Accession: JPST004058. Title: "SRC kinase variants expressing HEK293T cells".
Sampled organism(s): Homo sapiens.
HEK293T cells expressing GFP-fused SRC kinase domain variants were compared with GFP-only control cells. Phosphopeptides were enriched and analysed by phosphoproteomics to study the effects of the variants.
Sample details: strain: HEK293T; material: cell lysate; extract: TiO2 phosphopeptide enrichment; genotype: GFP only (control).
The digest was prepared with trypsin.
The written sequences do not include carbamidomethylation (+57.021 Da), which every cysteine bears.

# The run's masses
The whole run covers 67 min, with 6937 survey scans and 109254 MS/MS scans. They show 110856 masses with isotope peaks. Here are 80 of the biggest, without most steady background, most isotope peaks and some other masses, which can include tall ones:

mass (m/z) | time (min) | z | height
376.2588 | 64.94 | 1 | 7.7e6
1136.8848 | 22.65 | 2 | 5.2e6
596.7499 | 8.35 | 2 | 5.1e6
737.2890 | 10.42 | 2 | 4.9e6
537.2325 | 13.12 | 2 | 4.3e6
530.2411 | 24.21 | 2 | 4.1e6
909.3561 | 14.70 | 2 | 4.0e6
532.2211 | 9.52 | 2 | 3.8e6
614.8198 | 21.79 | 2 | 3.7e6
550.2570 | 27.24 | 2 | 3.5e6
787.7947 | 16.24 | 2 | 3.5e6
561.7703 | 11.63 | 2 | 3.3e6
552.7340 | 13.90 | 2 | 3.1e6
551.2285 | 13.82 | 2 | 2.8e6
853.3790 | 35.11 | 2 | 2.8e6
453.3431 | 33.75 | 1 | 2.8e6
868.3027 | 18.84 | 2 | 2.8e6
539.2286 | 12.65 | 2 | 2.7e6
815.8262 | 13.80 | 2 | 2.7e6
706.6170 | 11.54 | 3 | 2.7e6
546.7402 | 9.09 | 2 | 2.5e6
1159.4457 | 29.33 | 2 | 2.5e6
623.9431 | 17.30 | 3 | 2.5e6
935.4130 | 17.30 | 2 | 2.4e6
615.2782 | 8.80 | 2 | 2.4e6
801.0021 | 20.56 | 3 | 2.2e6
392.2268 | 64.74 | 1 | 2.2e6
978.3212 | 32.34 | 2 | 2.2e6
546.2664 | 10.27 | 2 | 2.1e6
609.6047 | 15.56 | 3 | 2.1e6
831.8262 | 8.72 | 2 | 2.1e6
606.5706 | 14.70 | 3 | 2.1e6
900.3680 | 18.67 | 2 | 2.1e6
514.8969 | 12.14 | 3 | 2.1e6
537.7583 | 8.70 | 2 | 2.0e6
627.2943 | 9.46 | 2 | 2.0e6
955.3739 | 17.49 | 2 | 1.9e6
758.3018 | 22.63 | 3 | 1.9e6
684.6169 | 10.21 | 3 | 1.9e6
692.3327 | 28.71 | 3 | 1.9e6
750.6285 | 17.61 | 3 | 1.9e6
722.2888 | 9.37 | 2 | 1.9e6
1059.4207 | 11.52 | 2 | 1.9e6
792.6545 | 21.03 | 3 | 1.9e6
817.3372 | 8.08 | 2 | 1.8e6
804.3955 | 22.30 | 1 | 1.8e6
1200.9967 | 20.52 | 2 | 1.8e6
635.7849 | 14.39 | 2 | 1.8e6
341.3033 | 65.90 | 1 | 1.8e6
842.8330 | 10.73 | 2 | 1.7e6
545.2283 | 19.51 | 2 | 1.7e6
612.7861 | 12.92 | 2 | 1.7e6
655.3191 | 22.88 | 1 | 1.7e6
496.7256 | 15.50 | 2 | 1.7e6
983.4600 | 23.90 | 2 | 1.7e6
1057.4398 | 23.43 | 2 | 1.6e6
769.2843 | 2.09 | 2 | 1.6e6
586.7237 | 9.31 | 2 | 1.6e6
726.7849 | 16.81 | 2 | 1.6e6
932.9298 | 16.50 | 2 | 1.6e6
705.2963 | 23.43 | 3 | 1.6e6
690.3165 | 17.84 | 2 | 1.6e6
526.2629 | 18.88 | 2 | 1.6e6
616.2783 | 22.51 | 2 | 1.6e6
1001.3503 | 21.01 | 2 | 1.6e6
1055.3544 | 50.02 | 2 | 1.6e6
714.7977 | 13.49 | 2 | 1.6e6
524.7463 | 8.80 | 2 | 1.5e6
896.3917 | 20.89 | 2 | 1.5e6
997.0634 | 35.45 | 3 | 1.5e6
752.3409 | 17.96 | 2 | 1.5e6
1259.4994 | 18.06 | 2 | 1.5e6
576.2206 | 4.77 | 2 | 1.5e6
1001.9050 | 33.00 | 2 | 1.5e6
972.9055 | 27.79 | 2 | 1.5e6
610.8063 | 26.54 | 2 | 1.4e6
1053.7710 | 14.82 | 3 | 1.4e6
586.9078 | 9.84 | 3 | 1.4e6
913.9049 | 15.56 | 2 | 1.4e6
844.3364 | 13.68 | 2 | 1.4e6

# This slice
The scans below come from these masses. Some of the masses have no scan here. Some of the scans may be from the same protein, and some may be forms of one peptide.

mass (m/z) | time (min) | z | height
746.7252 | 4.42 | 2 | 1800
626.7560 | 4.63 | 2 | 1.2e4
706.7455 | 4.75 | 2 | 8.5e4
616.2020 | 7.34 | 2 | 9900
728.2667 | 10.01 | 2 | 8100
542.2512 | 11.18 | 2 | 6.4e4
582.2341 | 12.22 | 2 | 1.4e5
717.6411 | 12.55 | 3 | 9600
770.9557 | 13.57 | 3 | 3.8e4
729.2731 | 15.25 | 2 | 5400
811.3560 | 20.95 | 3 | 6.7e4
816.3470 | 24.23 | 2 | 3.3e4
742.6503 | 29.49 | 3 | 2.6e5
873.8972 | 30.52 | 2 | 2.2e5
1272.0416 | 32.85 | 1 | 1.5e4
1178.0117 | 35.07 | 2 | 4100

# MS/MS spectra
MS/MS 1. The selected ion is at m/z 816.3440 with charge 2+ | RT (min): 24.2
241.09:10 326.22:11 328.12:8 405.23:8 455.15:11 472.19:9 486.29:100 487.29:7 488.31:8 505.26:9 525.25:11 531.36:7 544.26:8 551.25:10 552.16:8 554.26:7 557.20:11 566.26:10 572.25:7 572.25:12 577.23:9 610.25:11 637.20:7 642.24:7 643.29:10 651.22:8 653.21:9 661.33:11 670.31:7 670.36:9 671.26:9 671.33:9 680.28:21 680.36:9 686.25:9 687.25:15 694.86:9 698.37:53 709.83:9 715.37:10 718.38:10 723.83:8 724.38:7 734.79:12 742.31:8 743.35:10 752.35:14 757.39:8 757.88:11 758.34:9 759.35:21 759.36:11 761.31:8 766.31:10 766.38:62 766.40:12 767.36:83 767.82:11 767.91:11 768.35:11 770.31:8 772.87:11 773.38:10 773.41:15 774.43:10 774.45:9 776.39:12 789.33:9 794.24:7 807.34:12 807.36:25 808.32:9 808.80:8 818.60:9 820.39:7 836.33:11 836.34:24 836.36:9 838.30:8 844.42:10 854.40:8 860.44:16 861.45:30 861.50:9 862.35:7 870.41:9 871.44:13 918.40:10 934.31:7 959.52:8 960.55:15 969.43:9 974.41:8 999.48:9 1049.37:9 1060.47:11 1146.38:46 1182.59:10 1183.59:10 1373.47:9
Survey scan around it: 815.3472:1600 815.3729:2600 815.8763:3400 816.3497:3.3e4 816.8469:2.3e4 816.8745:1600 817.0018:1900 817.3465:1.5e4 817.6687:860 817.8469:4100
Interpreted peaks:
486.29	y4+
698.37	y6+ +PD
680.28	b5+
934.31	b7+ +SS(ph)
1146.38	b9+ +PD
680.36	y6-H2O+
686.25	y11-NH3++
836.34	b7-H3PO4+
734.79	b12-NH3++
767.36	p-H3PO4++
807.34	p-H2O++
First choice: RSCFESS(ph)PDPELK
Certainty: tentative, 55%
Other possibilities: RSCFES(ph)SPDPELK, doubtful, 30%
Localization is not certain.
From: Serine/arginine repetitive matrix protein 2 (SRRM2, Q9UQ35)

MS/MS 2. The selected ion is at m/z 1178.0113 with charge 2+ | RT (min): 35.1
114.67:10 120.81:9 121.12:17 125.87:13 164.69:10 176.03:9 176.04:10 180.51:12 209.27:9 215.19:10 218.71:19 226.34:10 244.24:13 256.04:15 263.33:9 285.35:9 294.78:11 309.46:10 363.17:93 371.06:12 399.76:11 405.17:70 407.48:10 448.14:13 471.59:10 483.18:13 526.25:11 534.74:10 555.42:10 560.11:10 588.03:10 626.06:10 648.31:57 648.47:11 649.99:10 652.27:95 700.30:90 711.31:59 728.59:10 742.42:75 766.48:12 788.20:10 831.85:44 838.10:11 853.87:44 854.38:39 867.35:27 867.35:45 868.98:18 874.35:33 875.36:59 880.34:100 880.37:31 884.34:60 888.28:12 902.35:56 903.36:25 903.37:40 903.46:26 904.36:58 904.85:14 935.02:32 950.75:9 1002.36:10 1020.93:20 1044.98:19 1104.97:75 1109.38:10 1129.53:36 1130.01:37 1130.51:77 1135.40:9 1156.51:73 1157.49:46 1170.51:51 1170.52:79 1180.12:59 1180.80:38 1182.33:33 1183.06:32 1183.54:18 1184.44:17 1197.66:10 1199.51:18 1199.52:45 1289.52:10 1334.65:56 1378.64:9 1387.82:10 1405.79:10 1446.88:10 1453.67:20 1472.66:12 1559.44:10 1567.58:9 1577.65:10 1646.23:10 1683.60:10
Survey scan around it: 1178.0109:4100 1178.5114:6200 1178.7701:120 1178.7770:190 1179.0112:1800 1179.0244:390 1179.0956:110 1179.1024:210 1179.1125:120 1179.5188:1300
Interpreted peaks:
1156.51	y10+
1453.67	y13+ +PTV
363.17	b3+ +FQS
652.27	b6+ +DSS
902.35	b8+ +SY
1199.52	b11+ +PTV
742.42	y7-H3PO4+
884.34	b8-H2O+
First choice: FQSDSSSYPTVDSNSLLGQS(ph)R
Certainty: leaning, 65%
Other possibilities: FQSDSSSYPTVDSNS(ph)LLGQSR, doubtful, 20%; FQSDSSSYPTVDS(ph)NSLLGQSR, doubtful, 5%
Localization is not certain.
From: Serine/arginine repetitive matrix protein 2 (SRRM2, Q9UQ35)

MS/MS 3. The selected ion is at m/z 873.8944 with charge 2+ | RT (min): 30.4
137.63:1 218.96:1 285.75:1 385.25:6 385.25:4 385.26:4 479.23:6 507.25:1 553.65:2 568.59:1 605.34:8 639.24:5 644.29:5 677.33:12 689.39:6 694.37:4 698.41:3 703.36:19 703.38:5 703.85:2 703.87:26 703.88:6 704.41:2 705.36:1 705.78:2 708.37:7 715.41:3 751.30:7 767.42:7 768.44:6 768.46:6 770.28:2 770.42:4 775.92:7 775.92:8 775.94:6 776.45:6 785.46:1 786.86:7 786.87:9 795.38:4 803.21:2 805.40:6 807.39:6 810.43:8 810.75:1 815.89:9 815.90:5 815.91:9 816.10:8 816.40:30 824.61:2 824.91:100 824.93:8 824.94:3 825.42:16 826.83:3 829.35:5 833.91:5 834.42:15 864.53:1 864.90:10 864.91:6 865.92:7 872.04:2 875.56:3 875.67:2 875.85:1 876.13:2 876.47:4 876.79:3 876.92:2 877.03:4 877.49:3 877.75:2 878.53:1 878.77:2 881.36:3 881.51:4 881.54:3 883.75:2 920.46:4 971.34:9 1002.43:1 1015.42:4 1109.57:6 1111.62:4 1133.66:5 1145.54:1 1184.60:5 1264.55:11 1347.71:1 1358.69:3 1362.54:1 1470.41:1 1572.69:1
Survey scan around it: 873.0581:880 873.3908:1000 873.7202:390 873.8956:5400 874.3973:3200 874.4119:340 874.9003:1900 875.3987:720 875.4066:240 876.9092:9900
Interpreted peaks:
385.25	y3+ +PIR
795.38	y6+ +SRS(ph)
703.36	y12++
786.86	y13++ +S(ph)
639.24	b6+
881.36	b8+ +EL
1362.54	b12+
1572.69	b14+ +PI
768.44	y7-H3PO4+
881.54	y8-H3PO4+
1111.62	y10-H3PO4+
694.37	y12-H2O++
1264.55	b12-H3PO4+
824.91	p-H3PO4++
864.90	p-H2O++
703.87	y12++ isotope
First choice: SSS(ph)PVTELASRS(ph)PIR
Certainty: leaning, 70%
Other possibilities: SSS(ph)PVTELAS(ph)RSPIR, doubtful, 20%; S(ph)SSPVTELASRS(ph)PIR, doubtful, 5%
Localization is not certain.
From: Serine/arginine repetitive matrix protein 2 (SRRM2, Q9UQ35)

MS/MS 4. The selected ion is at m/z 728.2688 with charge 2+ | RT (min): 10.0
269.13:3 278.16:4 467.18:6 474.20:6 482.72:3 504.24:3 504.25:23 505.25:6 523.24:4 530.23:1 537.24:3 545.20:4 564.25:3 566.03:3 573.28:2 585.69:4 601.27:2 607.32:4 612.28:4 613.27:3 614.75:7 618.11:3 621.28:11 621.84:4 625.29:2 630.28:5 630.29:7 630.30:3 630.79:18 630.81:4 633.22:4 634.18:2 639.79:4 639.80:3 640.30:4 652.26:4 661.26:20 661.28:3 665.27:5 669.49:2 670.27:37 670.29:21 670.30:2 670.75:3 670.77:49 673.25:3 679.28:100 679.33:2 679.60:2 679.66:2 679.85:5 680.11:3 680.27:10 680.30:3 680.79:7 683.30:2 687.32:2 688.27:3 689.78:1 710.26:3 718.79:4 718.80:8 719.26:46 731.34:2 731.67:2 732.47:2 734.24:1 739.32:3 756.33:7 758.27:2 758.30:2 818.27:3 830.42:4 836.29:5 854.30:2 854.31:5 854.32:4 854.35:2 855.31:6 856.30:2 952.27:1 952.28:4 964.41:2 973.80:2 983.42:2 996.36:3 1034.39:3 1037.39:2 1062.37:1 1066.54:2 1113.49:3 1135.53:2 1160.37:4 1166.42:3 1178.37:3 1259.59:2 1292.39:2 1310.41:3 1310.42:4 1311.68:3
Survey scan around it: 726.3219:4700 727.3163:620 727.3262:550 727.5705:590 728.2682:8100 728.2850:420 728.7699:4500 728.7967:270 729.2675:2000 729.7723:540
Interpreted peaks:
278.16	y2+ +MK
504.25	y4+ +PE
758.27	y6+ +SS(ph)
585.69	y10++
952.28	b8+
1178.37	b10+ +PE
573.28	y5-H3PO4+
731.34	y7-H3PO4+
614.75	y11-H3PO4++
269.13	b2-NH3+
854.31	b8-H3PO4+
1160.37	b10-H2O+
1292.39	b11-NH3+
679.28	p-H3PO4++
719.26	p-H2O++
First choice: ERS(ph)SSASS(ph)PEMK
Certainty: doubtful, 20%
Other possibilities: ERSSS(ph)ASS(ph)PEMK, doubtful, 20%; ERSS(ph)SASS(ph)PEMK, doubtful, 15%; ERSSS(ph)AS(ph)SPEMK, doubtful, 10%
Localization is not certain.
From: Serine/arginine repetitive matrix protein 2 (SRRM2, Q9UQ35), if the peptide is right

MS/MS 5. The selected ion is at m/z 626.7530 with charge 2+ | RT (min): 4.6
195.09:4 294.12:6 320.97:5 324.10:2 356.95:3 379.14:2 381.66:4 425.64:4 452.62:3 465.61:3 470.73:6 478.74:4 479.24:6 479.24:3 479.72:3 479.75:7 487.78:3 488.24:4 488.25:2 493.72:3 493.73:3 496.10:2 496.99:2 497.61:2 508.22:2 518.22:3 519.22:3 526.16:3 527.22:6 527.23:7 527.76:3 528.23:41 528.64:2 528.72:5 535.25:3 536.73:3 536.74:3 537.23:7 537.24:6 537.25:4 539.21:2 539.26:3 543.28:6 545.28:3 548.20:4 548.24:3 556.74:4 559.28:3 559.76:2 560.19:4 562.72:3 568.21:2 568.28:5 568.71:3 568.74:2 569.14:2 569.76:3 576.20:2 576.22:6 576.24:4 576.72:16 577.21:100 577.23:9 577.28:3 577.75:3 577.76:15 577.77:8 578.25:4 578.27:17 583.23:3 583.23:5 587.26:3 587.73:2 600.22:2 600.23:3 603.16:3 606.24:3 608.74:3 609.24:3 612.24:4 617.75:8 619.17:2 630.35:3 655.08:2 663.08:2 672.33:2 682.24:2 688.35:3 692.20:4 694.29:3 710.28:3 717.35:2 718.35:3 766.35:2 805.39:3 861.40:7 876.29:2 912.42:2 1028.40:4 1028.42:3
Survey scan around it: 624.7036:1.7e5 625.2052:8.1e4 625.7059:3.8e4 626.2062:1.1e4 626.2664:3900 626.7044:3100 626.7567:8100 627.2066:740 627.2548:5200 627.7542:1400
Interpreted peaks:
543.28	y5+
717.35	y7+ +SS
861.40	y9+ +GS
1028.40	y10+ +S(ph)
583.23	y11++ +H
294.12	b3-H3PO4+
692.20	b7-H2O+
876.29	b9-H2O+
577.76	p-H3PO4++
617.75	p-H2O++
578.27	p-H3PO4++ isotope
First choice: SHS(ph)GSSSPSPSR
Certainty: fairly confident, 85%
From: Serine/arginine repetitive matrix protein 2 (SRRM2, Q9UQ35)

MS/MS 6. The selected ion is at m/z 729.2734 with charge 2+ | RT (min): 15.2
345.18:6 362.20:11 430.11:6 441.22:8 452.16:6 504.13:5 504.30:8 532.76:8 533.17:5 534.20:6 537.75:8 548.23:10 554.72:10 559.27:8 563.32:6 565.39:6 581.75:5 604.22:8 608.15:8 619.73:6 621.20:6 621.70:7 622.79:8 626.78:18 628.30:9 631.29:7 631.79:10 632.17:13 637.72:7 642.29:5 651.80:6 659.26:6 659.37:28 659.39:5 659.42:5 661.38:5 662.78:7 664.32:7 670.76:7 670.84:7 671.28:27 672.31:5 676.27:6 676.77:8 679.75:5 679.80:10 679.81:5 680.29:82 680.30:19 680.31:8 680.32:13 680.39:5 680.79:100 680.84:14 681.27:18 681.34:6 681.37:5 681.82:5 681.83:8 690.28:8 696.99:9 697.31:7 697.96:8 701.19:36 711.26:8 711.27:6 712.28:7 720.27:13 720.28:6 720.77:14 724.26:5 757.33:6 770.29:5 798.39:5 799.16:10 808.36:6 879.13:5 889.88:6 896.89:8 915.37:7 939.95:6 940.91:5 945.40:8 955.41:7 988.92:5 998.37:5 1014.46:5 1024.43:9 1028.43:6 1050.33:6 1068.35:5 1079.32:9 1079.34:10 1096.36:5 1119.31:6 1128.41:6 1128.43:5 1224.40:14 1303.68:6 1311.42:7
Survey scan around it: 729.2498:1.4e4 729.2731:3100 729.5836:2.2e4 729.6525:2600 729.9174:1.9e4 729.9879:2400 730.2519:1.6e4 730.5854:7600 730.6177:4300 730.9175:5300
Interpreted peaks:
362.20	y3+ +QSK
659.37	y6+ +PSL
955.41	y8+ +ES(ph)
632.17	b5+
799.16	b6+ +S(ph)
1224.40	b10+
1311.42	b11+ +S
345.18	y3-NH3+
808.36	y7-H2O+
1024.43	y9-H3PO4+
534.20	b5-H3PO4+
701.19	b6-H3PO4+
998.37	b9-H3PO4+
1079.32	b9-NH3+
680.29	p-H3PO4++
720.27	p-H2O++
720.77	p-H2O++ isotope
First choice: (pyro)-QSHS(ph)ES(ph)PSLQSK
Certainty: tentative, 50%
Other possibilities: (pyro)-QS(ph)HSES(ph)PSLQSK, tentative, 45%
Localization is not certain.
From: Serine/arginine repetitive matrix protein 2 (SRRM2, Q9UQ35)

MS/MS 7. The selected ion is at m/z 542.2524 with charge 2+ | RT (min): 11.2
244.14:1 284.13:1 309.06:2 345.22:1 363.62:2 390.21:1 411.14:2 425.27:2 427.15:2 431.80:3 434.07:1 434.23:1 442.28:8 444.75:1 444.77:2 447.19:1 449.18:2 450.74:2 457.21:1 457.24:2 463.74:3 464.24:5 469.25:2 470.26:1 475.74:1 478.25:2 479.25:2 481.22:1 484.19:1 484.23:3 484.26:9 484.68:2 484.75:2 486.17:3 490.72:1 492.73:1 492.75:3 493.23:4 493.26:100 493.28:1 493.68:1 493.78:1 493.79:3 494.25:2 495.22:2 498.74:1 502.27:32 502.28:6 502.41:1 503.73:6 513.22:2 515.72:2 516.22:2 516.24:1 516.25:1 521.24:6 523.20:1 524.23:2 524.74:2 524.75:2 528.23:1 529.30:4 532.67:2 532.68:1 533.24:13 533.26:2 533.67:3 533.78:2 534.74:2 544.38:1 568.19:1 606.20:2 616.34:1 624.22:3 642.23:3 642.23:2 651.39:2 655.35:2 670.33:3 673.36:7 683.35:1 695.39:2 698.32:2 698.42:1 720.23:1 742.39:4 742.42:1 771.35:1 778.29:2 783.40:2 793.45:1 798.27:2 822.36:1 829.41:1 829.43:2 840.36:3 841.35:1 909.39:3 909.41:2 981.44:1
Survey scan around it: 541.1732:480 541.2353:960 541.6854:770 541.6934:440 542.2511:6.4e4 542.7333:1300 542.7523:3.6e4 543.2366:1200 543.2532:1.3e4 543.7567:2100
Interpreted peaks:
345.22	y3+ +GLR
442.28	y4+ +P
529.30	y5+ +S
616.34	y6+ +S
673.36	y7+ +G
840.36	y8+ +S(ph)
498.74	y9++ +R
244.14	b2+ +SR
411.14	b3+ +S(ph)
642.23	b6+ +GSS
909.39	b9+ +PGL
655.35	y7-H2O+
742.39	y8-H3PO4+
822.36	y8-H2O+
457.21	b5-H3PO4+
624.22	b6-H2O+
698.32	b8-H3PO4+
778.29	b8-H2O+
493.26	p-H3PO4++
533.24	p-H2O++
First choice: SRS(ph)GSSPGLR
Certainty: confident, 98%
From: Serine/arginine repetitive matrix protein 2 (SRRM2, Q9UQ35)

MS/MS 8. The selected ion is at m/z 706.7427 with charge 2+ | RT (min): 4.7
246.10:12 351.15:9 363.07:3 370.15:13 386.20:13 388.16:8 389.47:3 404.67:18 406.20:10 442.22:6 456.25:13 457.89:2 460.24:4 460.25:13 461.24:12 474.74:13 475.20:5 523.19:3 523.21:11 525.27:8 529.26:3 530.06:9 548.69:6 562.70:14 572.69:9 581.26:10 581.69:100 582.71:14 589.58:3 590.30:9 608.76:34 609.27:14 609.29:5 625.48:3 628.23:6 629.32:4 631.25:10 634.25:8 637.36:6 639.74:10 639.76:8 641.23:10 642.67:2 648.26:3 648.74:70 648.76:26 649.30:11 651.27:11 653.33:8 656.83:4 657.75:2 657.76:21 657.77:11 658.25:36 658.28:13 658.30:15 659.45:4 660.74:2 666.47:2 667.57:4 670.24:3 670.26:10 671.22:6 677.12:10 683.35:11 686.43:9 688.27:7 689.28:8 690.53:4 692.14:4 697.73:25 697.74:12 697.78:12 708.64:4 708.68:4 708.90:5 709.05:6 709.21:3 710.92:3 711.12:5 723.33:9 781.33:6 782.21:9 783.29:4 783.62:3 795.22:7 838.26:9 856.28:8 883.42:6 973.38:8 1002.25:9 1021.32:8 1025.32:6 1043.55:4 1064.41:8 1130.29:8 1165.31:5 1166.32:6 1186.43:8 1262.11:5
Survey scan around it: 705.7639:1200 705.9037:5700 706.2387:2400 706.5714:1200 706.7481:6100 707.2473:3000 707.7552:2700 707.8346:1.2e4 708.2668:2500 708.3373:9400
Interpreted peaks:
460.24	y4+
1025.32	y9+
581.69	y10++ +H
388.16	b3+ +YSH
475.20	b4+ +S
1165.31	b10+
529.26	y5-H3PO4+
783.29	y7-H3PO4+
1064.41	y10-H3PO4+
572.69	y10-H2O++
370.15	b3-H2O+
688.27	b7-H3PO4+
657.75	p-H3PO4++
697.74	p-H2O++
1166.32	b10+ isotope
First choice: YSHSGS(ph)SS(ph)PDTK
Certainty: tentative, 45%
Other possibilities: YSHSGSS(ph)S(ph)PDTK, tentative, 40%; YSHS(ph)GSSS(ph)PDTK, doubtful, 10%
Localization is not certain.
From: Serine/arginine repetitive matrix protein 2 (SRRM2, Q9UQ35)

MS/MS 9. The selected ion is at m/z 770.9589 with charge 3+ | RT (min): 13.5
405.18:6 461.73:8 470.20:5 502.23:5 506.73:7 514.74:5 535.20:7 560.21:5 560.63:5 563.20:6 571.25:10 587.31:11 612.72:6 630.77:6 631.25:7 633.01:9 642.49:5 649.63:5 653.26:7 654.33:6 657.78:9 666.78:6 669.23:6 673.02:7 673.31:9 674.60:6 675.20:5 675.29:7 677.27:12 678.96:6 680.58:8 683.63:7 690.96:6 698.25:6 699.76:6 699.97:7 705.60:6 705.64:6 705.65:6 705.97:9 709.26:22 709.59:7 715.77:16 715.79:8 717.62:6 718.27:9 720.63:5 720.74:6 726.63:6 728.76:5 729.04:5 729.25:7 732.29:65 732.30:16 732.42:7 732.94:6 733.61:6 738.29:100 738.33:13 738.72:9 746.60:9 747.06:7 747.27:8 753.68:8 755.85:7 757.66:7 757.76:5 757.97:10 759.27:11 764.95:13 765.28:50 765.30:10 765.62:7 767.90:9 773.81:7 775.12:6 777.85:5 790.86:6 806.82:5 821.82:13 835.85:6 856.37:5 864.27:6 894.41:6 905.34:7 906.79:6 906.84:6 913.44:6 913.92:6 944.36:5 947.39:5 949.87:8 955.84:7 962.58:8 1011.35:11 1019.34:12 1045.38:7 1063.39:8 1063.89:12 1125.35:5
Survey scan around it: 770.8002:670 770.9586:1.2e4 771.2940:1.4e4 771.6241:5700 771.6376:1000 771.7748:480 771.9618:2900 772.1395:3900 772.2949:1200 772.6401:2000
Interpreted peaks: nothing assigned
First choice: no peptide assigned

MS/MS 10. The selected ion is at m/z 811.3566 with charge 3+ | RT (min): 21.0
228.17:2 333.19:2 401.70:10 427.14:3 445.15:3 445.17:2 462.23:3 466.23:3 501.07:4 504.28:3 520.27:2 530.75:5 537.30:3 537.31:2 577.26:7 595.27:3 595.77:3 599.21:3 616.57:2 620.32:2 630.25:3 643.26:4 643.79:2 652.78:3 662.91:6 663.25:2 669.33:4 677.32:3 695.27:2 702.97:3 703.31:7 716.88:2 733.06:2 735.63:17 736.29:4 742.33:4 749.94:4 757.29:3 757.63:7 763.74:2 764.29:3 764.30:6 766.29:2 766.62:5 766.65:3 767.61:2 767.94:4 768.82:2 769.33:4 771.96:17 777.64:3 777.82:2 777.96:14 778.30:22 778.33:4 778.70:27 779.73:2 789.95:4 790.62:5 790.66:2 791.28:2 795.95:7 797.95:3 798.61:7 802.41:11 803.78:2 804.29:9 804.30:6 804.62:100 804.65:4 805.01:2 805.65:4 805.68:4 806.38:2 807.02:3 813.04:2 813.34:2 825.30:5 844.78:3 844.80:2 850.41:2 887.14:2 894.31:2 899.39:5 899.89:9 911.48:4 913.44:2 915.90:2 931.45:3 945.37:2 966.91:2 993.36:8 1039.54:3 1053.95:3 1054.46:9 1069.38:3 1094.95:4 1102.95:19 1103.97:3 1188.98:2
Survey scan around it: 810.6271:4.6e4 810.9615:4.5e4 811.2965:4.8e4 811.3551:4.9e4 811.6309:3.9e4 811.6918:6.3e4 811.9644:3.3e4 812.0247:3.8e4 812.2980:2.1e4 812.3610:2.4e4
Interpreted peaks:
504.28	y4+
899.39	y15++
1102.95	y18++ +PET(ph)
735.63	y18+++
778.33	y19+++ +K
228.17	b2+ +VK
669.33	b11++
1094.95	b18++
850.41	y15-H3PO4++
1053.95	y18-H3PO4++
537.30	b5-H3PO4+
620.32	b11-H3PO4++
915.90	b16-H3PO4++
778.70	p-H3PO4+++
805.68	p-NH3+++
899.89	y15++ isotope
First choice: VKPET(ph)PPRQSHS(ph)GSIS(ph)PYPK
Certainty: doubtful, 30%
Other possibilities: VKPET(ph)PPRQSHSGS(ph)IS(ph)PYPK, doubtful, 15%; VKPET(ph)PPRQSHS(ph)GS(ph)ISPYPK, doubtful, 10%
Localization is not certain.
From: Serine/arginine repetitive matrix protein 2 (SRRM2, Q9UQ35), if the peptide is right

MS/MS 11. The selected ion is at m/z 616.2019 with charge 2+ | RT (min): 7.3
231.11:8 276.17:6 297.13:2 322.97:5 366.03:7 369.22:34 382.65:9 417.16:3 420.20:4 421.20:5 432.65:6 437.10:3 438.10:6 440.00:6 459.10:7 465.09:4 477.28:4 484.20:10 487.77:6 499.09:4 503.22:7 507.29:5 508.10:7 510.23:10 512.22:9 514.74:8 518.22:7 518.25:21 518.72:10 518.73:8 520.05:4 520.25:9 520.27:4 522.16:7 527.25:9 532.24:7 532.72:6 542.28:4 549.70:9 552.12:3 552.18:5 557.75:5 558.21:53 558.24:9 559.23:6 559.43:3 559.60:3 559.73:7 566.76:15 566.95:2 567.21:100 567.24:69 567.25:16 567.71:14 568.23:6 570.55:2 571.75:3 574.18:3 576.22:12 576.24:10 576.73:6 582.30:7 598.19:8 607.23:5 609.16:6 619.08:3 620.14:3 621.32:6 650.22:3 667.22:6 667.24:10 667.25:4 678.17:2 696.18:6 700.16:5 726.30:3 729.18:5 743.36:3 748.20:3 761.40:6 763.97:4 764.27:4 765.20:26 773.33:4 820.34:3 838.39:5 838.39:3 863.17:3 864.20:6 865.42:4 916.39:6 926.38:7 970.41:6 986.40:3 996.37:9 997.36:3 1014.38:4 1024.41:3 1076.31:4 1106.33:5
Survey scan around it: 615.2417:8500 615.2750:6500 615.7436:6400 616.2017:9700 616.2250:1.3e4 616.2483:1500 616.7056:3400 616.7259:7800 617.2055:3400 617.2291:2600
Interpreted peaks:
369.22	y3+ +PPR
465.09	b3+ +HS(ph)C
552.12	b4+ +S
696.18	b6+ +GS
863.17	b7+ +S(ph)
518.22	y4-H2O+
582.30	y6-H3PO4+
996.37	y9-H3PO4+
1076.31	y9-H2O+
598.19	b6-H3PO4+
678.17	b6-H2O+
765.20	b7-H3PO4+
437.10	a3+
567.21	p-H3PO4++
First choice: HS(ph)CSGSS(ph)PPR
Certainty: fairly confident, 90%
Other possibilities: HSCS(ph)GSS(ph)PPR, doubtful, 10%
Localization is not certain.
From: Serine/arginine repetitive matrix protein 2 (SRRM2, Q9UQ35)

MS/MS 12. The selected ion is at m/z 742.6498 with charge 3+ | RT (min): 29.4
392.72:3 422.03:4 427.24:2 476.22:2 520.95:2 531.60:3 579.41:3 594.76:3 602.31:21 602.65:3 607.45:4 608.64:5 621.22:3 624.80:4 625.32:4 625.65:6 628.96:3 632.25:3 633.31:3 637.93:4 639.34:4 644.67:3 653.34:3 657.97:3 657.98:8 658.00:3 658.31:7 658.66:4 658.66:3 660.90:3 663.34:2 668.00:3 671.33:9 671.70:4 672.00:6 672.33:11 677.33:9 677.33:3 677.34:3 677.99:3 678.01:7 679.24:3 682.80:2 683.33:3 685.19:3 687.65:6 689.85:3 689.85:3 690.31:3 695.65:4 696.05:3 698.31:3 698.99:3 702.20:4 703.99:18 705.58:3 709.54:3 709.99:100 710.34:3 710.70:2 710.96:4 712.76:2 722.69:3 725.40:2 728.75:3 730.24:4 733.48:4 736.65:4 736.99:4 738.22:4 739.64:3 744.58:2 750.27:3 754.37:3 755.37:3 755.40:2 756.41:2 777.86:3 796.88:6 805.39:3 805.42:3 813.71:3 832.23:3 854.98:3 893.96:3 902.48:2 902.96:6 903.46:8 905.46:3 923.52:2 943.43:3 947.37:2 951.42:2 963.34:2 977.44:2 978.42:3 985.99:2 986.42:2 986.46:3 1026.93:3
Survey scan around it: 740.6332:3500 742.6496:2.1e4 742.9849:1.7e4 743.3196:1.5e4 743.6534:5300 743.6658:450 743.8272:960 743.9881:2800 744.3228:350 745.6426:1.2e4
Interpreted peaks:
392.72	y6++
476.22	y7++ +S(ph)
633.31	y10++ +ASR
689.85	y11++ +L
754.37	y12++ +E
902.96	y15++ +PVT
602.31	y15+++
986.46	y16++ +S(ph)
422.03	b3+ +S(ph)SS(ph)
427.24	y7-H3PO4++
624.80	y10-NH3++
893.96	y15-H2O++
621.22	b6-H3PO4+
750.27	b7-H3PO4+
712.76	b12-H2O++
977.44	b17-H3PO4++
709.99	p-H3PO4+++
736.65	p-H2O+++
First choice: S(ph)SS(ph)PVTELASRS(ph)PIRQDR
Certainty: tentative, 40%
Other possibilities: SS(ph)S(ph)PVTELASRS(ph)PIRQDR, doubtful, 30%
Localization is not certain.
From: Serine/arginine repetitive matrix protein 2 (SRRM2, Q9UQ35), if the peptide is right

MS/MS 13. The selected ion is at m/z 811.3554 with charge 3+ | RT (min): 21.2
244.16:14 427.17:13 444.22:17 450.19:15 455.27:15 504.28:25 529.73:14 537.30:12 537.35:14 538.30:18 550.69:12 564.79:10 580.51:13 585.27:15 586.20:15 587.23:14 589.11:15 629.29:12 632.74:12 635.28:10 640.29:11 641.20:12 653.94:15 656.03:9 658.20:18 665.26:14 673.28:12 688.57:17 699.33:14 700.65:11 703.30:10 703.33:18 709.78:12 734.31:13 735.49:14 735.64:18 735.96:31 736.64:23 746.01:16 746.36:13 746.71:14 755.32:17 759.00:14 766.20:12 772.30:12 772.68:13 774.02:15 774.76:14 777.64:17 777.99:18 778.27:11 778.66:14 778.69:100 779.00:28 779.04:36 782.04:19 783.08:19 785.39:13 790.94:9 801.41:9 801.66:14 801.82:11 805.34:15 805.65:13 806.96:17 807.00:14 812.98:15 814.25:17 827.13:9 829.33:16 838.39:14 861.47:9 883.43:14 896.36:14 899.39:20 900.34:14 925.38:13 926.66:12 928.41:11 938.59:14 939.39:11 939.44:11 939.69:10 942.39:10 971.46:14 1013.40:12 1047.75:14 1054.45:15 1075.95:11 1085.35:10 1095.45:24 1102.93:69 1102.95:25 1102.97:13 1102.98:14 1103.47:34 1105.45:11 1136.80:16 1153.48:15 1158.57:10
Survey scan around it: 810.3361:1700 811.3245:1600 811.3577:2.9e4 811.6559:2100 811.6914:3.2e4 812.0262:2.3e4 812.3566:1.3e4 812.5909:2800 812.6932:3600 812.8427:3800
Interpreted peaks: nothing assigned
First choice: no reliable match

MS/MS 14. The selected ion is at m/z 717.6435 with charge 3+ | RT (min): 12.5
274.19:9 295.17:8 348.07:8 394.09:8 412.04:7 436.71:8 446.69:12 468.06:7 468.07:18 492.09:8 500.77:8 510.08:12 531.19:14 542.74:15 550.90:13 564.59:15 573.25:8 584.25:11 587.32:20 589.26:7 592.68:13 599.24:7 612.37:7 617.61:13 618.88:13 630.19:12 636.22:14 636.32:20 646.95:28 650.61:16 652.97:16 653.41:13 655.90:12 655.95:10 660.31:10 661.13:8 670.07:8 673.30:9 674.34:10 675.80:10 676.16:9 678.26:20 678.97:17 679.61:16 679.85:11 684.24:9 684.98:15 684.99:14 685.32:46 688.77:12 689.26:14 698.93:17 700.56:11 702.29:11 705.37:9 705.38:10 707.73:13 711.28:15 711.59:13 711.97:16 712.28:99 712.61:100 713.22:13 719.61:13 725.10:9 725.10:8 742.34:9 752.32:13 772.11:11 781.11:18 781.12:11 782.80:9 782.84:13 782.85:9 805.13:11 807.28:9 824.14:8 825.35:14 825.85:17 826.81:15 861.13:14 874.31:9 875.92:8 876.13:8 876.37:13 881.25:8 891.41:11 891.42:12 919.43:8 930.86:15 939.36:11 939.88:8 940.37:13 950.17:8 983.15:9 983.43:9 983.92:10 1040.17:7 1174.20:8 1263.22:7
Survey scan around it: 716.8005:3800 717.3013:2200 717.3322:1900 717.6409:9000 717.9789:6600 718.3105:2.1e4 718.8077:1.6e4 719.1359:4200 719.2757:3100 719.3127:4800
Interpreted peaks:
274.19	y2+ +VR
587.32	y5+ +SPE
674.34	y6+ +S
675.80	y11++
825.35	y14++ +SPD
983.43	y17++ +SQT
655.95	y17+++
589.26	b6+
688.77	b12++
782.80	b14++ +TS
939.36	b17++ +SPE
436.71	y8-H2O++
825.85	b16-H3PO4++
930.86	b17-NH3++
684.99	p-H3PO4+++
711.97	p-NH3+++
689.26	b12++ isotope
First choice: GQSQTSPDHRS(ph)DTSSPEVR
Certainty: tentative, 50%
Other possibilities: GQSQTS(ph)PDHRSDTSSPEVR, doubtful, 30%; GQSQTSPDHRSDT(ph)SSPEVR, doubtful, 5%
Localization is not certain.
From: Serine/arginine repetitive matrix protein 2 (SRRM2, Q9UQ35)

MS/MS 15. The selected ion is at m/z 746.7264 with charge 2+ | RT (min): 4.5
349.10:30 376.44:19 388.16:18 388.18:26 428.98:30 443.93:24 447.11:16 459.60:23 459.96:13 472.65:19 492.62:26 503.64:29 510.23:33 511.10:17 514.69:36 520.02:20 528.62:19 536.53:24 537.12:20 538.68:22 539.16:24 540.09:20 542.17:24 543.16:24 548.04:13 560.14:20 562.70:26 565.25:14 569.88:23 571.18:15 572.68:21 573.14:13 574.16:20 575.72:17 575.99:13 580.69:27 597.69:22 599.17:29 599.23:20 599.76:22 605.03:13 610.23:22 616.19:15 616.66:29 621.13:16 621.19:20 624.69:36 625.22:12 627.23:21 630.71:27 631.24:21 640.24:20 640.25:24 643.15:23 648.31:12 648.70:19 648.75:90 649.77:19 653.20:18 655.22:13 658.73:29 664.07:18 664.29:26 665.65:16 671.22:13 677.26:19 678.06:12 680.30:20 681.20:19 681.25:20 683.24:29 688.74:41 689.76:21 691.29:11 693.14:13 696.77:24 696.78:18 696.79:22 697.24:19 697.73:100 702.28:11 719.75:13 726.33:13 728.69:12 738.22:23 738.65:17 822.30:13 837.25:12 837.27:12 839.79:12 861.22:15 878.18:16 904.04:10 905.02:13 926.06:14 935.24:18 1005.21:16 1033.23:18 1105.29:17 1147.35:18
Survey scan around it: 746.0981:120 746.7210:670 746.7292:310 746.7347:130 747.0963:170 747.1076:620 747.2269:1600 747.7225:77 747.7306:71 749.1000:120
Interpreted peaks:
627.23	y5+
1105.29	y9+
388.16	b3+ +YSH
1033.23	b8+
697.24	y6-NH3+
572.68	y10-H3PO4++
681.20	b6-H3PO4+
935.24	b8-H3PO4+
574.16	b10-H3PO4++
624.69	b11-H3PO4++
1005.21	a8+
697.73	p-H3PO4++
738.22	p-NH3++
First choice: YSHS(ph)GS(ph)SS(ph)PDTK
Certainty: doubtful, 35%
Other possibilities: YSHS(ph)GSS(ph)S(ph)PDTK, doubtful, 10%; YSHS(ph)GS(ph)S(ph)SPDTK, doubtful, 10%
Localization is not certain.
From: Serine/arginine repetitive matrix protein 2 (SRRM2, Q9UQ35), if the peptide is right

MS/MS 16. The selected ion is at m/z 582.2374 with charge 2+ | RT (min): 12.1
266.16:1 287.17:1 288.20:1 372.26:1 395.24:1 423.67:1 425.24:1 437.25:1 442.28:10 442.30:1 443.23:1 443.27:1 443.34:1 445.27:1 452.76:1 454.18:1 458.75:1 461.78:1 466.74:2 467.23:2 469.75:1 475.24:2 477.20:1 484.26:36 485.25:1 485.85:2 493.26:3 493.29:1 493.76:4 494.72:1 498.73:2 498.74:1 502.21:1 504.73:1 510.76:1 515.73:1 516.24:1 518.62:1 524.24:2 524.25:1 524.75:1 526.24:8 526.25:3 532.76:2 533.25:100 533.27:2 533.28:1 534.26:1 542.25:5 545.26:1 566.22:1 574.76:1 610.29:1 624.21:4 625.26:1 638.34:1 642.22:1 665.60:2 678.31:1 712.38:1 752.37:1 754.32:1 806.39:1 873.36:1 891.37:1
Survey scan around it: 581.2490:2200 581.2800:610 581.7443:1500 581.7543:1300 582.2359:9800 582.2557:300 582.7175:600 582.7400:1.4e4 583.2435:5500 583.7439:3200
Interpreted peaks:
288.20	y2+ +LR
442.28	y4+ +PG
498.74	y9++
425.24	y4-NH3+
678.31	y6-H2O+
624.21	b6-H3PO4+
891.37	b9-H3PO4+
533.25	p-H3PO4++
First choice: S(ph)RSGSS(ph)PGLR
Certainty: tentative, 60%
Other possibilities: S(ph)RSGS(ph)SPGLR, doubtful, 10%; S(ph)RS(ph)GSSPGLR, doubtful, 5%; SRSGS(ph)S(ph)PGLR, doubtful, 5%
Localization is not certain.
From: Serine/arginine repetitive matrix protein 2 (SRRM2, Q9UQ35)

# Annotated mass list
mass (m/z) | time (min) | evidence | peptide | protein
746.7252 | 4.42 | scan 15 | YSHS(ph)GS(ph)SS(ph)PDTK (only a guess) | SRRM2, if the peptide is right
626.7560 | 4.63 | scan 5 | SHS(ph)GSSSPSPSR | SRRM2
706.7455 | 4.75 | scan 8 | YSHSGS(ph)SS(ph)PDTK (site uncertain) | SRRM2
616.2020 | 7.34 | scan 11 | HS(ph)CSGSS(ph)PPR (site uncertain) | SRRM2
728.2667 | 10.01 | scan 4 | ERS(ph)SSASS(ph)PEMK (only a guess) | SRRM2, if the peptide is right
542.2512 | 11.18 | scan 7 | SRS(ph)GSSPGLR | SRRM2
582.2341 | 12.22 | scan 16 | S(ph)RSGSS(ph)PGLR (site uncertain) | SRRM2
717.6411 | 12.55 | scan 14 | GQSQTSPDHRS(ph)DTSSPEVR (site uncertain) | SRRM2
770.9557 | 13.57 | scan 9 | unlabelled | -
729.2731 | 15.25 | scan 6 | (pyro)-QSHS(ph)ES(ph)PSLQSK (site uncertain) | SRRM2
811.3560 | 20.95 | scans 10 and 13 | VKPET(ph)PPRQSHS(ph)GSIS(ph)PYPK (only a guess) | SRRM2, if the peptide is right
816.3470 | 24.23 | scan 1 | RSCFESS(ph)PDPELK (site uncertain) | SRRM2
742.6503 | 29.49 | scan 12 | S(ph)SS(ph)PVTELASRS(ph)PIRQDR (only a guess) | SRRM2, if the peptide is right
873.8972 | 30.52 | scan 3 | SSS(ph)PVTELASRS(ph)PIR (site uncertain) | SRRM2
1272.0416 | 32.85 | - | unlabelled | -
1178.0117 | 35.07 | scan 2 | FQSDSSSYPTVDSNSLLGQS(ph)R (site uncertain) | SRRM2

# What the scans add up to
- Scans 1, 2, 3, 5, 6, 7, 8, 11, 14 and 16: 9 peptides of Serine/arginine repetitive matrix protein 2 (SRRM2, Q9UQ35). These scans cover residues 870-882, 889-898, 929-940, 967-978, 1059-1089, 1101-1115, 1138-1158 and 1439-1448 of its 2752 residues. Scans 4, 10, 12 and 15 may belong here too.